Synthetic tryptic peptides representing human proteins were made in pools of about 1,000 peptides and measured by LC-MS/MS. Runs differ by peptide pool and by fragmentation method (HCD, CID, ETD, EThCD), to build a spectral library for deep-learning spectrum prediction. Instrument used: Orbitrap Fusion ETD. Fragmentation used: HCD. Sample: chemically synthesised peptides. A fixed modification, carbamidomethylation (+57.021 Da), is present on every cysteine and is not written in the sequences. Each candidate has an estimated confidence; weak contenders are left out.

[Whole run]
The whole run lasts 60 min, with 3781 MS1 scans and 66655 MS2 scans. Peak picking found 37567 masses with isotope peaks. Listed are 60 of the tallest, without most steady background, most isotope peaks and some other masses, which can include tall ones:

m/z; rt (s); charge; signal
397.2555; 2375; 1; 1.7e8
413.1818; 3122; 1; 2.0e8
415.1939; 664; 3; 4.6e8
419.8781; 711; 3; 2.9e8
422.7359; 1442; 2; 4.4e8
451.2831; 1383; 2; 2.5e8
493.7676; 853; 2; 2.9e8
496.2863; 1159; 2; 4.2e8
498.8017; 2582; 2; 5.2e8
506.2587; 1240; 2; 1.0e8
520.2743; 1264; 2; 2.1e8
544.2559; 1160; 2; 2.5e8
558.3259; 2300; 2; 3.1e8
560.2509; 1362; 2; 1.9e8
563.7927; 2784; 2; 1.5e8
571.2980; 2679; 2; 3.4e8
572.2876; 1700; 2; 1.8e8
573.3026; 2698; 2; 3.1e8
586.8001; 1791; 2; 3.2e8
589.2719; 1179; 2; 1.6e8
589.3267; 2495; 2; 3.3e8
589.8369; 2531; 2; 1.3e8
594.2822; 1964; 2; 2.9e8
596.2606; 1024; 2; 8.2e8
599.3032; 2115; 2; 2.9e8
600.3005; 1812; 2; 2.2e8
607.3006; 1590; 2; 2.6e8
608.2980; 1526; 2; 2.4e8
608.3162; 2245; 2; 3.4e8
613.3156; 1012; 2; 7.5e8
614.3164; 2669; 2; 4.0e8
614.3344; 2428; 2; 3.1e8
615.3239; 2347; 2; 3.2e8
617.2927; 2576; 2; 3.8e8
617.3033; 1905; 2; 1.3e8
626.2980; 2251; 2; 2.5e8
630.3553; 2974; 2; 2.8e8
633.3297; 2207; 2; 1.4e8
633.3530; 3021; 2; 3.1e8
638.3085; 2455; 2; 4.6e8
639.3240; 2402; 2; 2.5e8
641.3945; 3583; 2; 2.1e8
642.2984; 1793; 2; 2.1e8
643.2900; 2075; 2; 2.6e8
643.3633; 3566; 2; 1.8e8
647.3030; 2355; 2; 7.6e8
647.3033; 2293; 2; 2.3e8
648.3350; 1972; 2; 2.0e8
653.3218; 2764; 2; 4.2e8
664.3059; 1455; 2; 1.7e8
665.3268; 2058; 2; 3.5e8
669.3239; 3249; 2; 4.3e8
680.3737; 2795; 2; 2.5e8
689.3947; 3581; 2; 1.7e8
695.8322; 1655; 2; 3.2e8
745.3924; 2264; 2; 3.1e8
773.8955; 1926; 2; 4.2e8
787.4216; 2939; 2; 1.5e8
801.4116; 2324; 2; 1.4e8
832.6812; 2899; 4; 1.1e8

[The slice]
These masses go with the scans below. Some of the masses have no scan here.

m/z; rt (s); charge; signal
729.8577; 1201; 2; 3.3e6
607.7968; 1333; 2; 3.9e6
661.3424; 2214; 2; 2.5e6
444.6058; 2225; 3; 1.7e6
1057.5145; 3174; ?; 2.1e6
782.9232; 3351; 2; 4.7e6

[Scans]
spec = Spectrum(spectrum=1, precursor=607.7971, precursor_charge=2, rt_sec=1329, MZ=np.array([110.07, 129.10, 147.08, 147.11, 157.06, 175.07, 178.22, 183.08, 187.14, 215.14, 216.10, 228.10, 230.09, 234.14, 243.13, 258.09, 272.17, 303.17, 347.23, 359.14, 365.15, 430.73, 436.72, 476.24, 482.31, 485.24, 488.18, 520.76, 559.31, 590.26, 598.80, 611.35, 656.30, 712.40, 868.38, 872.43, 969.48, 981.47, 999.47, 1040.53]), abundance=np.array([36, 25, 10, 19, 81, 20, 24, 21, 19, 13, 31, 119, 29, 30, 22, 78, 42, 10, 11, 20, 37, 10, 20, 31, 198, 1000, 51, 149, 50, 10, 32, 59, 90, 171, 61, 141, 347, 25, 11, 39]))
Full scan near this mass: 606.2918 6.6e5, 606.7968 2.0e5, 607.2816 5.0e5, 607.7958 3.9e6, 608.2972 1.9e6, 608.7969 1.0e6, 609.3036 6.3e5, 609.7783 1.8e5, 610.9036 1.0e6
Assignments: {"y(2) +PR": 272.17, "y(4) +PL": 482.31, "y(5) +E": 611.35, "y(6) +T": 712.40, "y(7) +C": 872.43, "y(7)^2": 436.72, "y(8) +P": 969.48, "y(8)^2": 485.24, "y(9)^2 +A": 520.76, "b(2) +SS": 175.07, "y(8)-H2O^2": 476.24, "b(2)-H2O": 157.06, "b(3)-H2O": 228.10, "a(2)": 147.08, "internal PC-CO": 230.09, "internal PC": 258.09, "internal PCT": 359.14, "internal PCTE": 488.18}
Likeliest peptide: SSAPCTEPLPR
Confidence: very strong

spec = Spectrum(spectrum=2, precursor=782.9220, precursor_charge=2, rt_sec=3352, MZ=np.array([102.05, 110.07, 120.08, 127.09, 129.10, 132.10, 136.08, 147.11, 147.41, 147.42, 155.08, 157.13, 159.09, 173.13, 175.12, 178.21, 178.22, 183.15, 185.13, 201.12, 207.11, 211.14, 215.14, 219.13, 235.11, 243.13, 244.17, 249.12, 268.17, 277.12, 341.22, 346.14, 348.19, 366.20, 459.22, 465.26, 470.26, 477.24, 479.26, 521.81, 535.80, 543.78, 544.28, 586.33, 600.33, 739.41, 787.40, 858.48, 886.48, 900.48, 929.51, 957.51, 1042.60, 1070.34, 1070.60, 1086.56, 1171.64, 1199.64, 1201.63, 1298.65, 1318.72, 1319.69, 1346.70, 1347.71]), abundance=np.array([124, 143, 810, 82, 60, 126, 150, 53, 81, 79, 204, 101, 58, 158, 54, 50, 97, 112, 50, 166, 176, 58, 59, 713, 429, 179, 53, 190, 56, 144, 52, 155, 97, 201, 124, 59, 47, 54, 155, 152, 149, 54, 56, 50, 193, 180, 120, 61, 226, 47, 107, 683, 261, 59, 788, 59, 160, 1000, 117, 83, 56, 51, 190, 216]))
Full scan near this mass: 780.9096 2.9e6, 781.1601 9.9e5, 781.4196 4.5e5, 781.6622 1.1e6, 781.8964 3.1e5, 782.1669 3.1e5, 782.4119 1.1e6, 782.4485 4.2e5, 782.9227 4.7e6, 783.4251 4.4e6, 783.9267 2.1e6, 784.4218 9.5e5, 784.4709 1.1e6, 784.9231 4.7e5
Assignments: {"y(1) +L": 132.10, "y(2) +S": 219.13, "y(3) +F": 366.20, "b(2) +GP": 155.08, "b(3) +L": 268.17, "b(7)": 787.40, "b(8) +V": 886.48, "b(9) +A": 957.51, "b(9)^2": 479.26, "b(10) +I": 1070.60, "b(10)^2": 535.80, "b(11) +E": 1199.64, "b(11)^2": 600.33, "b(12) +F": 1346.70, "y(2)-H2O": 201.12, "y(3)-H2O": 348.19, "y(4)-H2O": 477.24, "b(9)-H2O^2": 470.26, "a(2)": 127.09, "a(8)": 858.48, "a(9)": 929.51, "a(10)": 1042.60, "a(11)": 1171.64, "a(12)": 1318.72, "internal AI-CO": 157.13, "internal PL-CO": 183.15, "internal AI": 185.13, "internal FS-CO": 207.11, "internal PL": 211.14, "internal LT": 215.14, "internal FS": 235.11, "internal IE": 243.13, "internal TF": 249.12, "internal EF": 277.12, "immonium E": 102.05, "immonium F": 120.08, "b(12) isotope": 1347.71}
Likeliest peptide: GPLTFRDVAIEFSL
Confidence: very strong

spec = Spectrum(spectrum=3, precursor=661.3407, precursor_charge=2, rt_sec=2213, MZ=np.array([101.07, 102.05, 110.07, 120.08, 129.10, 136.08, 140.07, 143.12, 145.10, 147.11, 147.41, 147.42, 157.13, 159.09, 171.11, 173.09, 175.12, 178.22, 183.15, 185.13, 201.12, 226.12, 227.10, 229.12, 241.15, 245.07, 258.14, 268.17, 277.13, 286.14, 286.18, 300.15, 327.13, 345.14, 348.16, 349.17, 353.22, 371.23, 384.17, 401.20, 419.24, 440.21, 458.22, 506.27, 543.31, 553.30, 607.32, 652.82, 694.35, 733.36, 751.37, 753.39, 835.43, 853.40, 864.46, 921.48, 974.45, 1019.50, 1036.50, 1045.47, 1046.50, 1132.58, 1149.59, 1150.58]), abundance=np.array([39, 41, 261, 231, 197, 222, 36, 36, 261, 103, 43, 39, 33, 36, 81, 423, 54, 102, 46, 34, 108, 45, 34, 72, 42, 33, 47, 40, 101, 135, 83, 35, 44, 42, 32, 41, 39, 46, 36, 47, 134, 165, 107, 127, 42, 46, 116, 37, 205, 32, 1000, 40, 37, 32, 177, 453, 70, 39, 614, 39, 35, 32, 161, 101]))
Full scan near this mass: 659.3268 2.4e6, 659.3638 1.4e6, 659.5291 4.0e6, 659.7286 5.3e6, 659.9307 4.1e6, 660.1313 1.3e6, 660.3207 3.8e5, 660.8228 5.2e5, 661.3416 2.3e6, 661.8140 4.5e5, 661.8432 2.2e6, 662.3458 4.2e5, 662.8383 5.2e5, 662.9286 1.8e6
Assignments: {"y(1) +R": 175.12, "y(3) +PF": 419.24, "y(4) +S": 506.27, "y(5) +T": 607.32, "y(6) +S": 694.35, "y(7) +G": 751.37, "y(8) +L": 864.46, "y(9) +G": 921.48, "y(10) +D": 1036.50, "y(11) +I": 1149.59, "b(2) +TA": 173.09, "b(3) +I": 286.18, "b(4) +D": 401.20, "b(5) +G": 458.22, "y(7)-H2O": 733.36, "b(3)-H2O": 268.17, "b(5)-H2O": 440.21, "b(6)-H2O": 553.30, "a(2)": 145.10, "precursor-NH3^2": 652.82, "internal GL-CO": 143.12, "internal AI-CO": 157.13, "internal GL": 171.11, "internal AI": 185.13, "internal ID-CO": 201.12, "internal ID": 229.12, "internal LGS": 258.14, "internal IDG": 286.14, "internal AID": 300.15, "immonium F": 120.08, "y(11) isotope": 1150.58}
Likeliest peptide: TAIDGLGSTSPFR
Confidence: very strong

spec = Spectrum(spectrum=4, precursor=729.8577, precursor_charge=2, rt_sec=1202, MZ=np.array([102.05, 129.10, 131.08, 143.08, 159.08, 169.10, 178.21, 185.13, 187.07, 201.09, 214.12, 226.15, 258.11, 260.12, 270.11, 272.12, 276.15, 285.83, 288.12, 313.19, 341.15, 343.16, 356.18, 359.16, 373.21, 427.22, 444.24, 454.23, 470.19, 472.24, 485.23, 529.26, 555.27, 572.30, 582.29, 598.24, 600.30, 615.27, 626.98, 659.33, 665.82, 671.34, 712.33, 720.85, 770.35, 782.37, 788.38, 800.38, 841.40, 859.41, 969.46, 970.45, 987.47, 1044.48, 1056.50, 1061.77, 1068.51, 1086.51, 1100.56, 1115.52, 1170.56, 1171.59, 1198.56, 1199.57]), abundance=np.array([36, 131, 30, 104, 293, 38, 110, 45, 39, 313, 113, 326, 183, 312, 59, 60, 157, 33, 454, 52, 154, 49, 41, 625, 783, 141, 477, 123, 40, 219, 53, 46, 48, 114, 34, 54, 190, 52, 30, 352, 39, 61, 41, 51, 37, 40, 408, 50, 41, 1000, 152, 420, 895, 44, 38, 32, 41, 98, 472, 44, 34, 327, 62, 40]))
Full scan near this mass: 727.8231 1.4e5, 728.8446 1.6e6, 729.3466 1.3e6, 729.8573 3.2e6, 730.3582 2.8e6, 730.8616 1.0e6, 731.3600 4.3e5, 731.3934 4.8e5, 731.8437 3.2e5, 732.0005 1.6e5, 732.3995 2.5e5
Assignments: {"y(2) +KE": 276.15, "y(3) +P": 373.21, "y(4) +A": 444.24, "y(5) +Q": 572.30, "y(6) +S": 659.33, "y(7) +E": 788.38, "y(8) +A": 859.41, "y(9) +Q": 987.47, "y(10) +L": 1100.56, "y(11) +A": 1171.59, "b(2) +TG": 159.08, "b(3) +E": 288.12, "b(4) +A": 359.16, "b(5) +L": 472.24, "b(6) +Q": 600.30, "b(7) +A": 671.34, "b(8) +E": 800.38, "b(11) +SQA": 1086.51, "y(3)-NH3": 356.18, "y(4)-NH3": 427.22, "y(5)-NH3": 555.27, "y(8)-H2O": 841.40, "y(9)-H2O": 969.46, "y(9)-NH3": 970.45, "y(9)-H2O^2": 485.23, "b(3)-H2O": 270.11, "b(4)-H2O": 341.15, "b(5)-H2O": 454.23, "b(6)-H2O": 582.29, "b(8)-H2O": 782.37, "b(11)-H2O": 1068.51, "a(2)": 131.08, "a(3)": 260.12, "precursor-H2O^2": 720.85, "internal AP": 169.10, "internal AL": 185.13, "internal GE": 187.07, "internal EA": 201.09, "internal PK": 226.15, "internal GEA": 258.11, "internal ALQ": 313.19, "immonium E": 102.05}
Likeliest peptide: TGEALQAESQAPKE
Confidence: very strong

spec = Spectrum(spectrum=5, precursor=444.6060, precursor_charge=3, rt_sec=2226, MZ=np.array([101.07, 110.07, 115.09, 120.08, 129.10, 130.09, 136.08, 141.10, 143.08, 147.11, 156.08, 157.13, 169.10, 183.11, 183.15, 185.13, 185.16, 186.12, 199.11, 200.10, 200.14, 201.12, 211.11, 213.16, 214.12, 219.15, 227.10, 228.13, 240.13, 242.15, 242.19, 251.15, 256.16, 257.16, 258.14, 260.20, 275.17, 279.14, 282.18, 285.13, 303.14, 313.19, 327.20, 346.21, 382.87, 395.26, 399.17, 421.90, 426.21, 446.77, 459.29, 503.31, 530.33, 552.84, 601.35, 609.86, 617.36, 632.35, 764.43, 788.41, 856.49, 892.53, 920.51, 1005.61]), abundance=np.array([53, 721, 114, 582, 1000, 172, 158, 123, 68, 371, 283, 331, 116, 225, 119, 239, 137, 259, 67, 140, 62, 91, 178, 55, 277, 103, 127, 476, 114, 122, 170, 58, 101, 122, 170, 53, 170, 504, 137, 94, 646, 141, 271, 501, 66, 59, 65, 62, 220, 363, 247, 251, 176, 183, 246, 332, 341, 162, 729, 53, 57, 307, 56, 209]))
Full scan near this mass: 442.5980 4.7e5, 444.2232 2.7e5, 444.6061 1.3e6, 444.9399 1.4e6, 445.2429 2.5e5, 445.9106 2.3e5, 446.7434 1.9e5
Assignments: {"y(1) +K": 147.11, "y(2) +Q": 275.17, "y(3) +A": 346.21, "y(4) +I": 459.29, "y(5) +A": 530.33, "y(6) +S": 617.36, "y(7) +F": 764.43, "y(8) +K": 892.53, "y(8)^2": 446.77, "y(9) +L": 1005.61, "y(9)^2": 503.31, "y(10)^2 +V": 552.84, "y(11)^2 +N": 609.86, "b(2) +LN": 228.13, "b(3) +V": 327.20, "y(1)-H2O": 129.10, "y(1)-NH3": 130.09, "y(2)-H2O": 257.16, "y(2)-NH3": 258.14, "y(11)-NH3^2": 601.35, "b(2)-NH3": 211.11, "b(8)-NH3": 856.49, "a(2)": 200.14, "internal AI-CO": 157.13, "internal AI": 185.13, "internal VL-CO": 185.16, "internal NV-CO": 186.12, "internal AQ": 200.10, "internal VL": 213.16, "internal NV": 214.12, "internal LK": 242.19, "internal AIA": 256.16, "internal IAQ": 313.19, "immonium Q": 101.07, "immonium F": 120.08}
Likeliest peptide: LNVLKFSAIAQK
Confidence: very strong

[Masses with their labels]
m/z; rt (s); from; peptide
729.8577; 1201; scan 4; TGEALQAESQAPKE
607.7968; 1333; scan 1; SSAPCTEPLPR
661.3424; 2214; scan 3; TAIDGLGSTSPFR
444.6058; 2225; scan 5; LNVLKFSAIAQK
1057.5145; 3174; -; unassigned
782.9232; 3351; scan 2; GPLTFRDVAIEFSL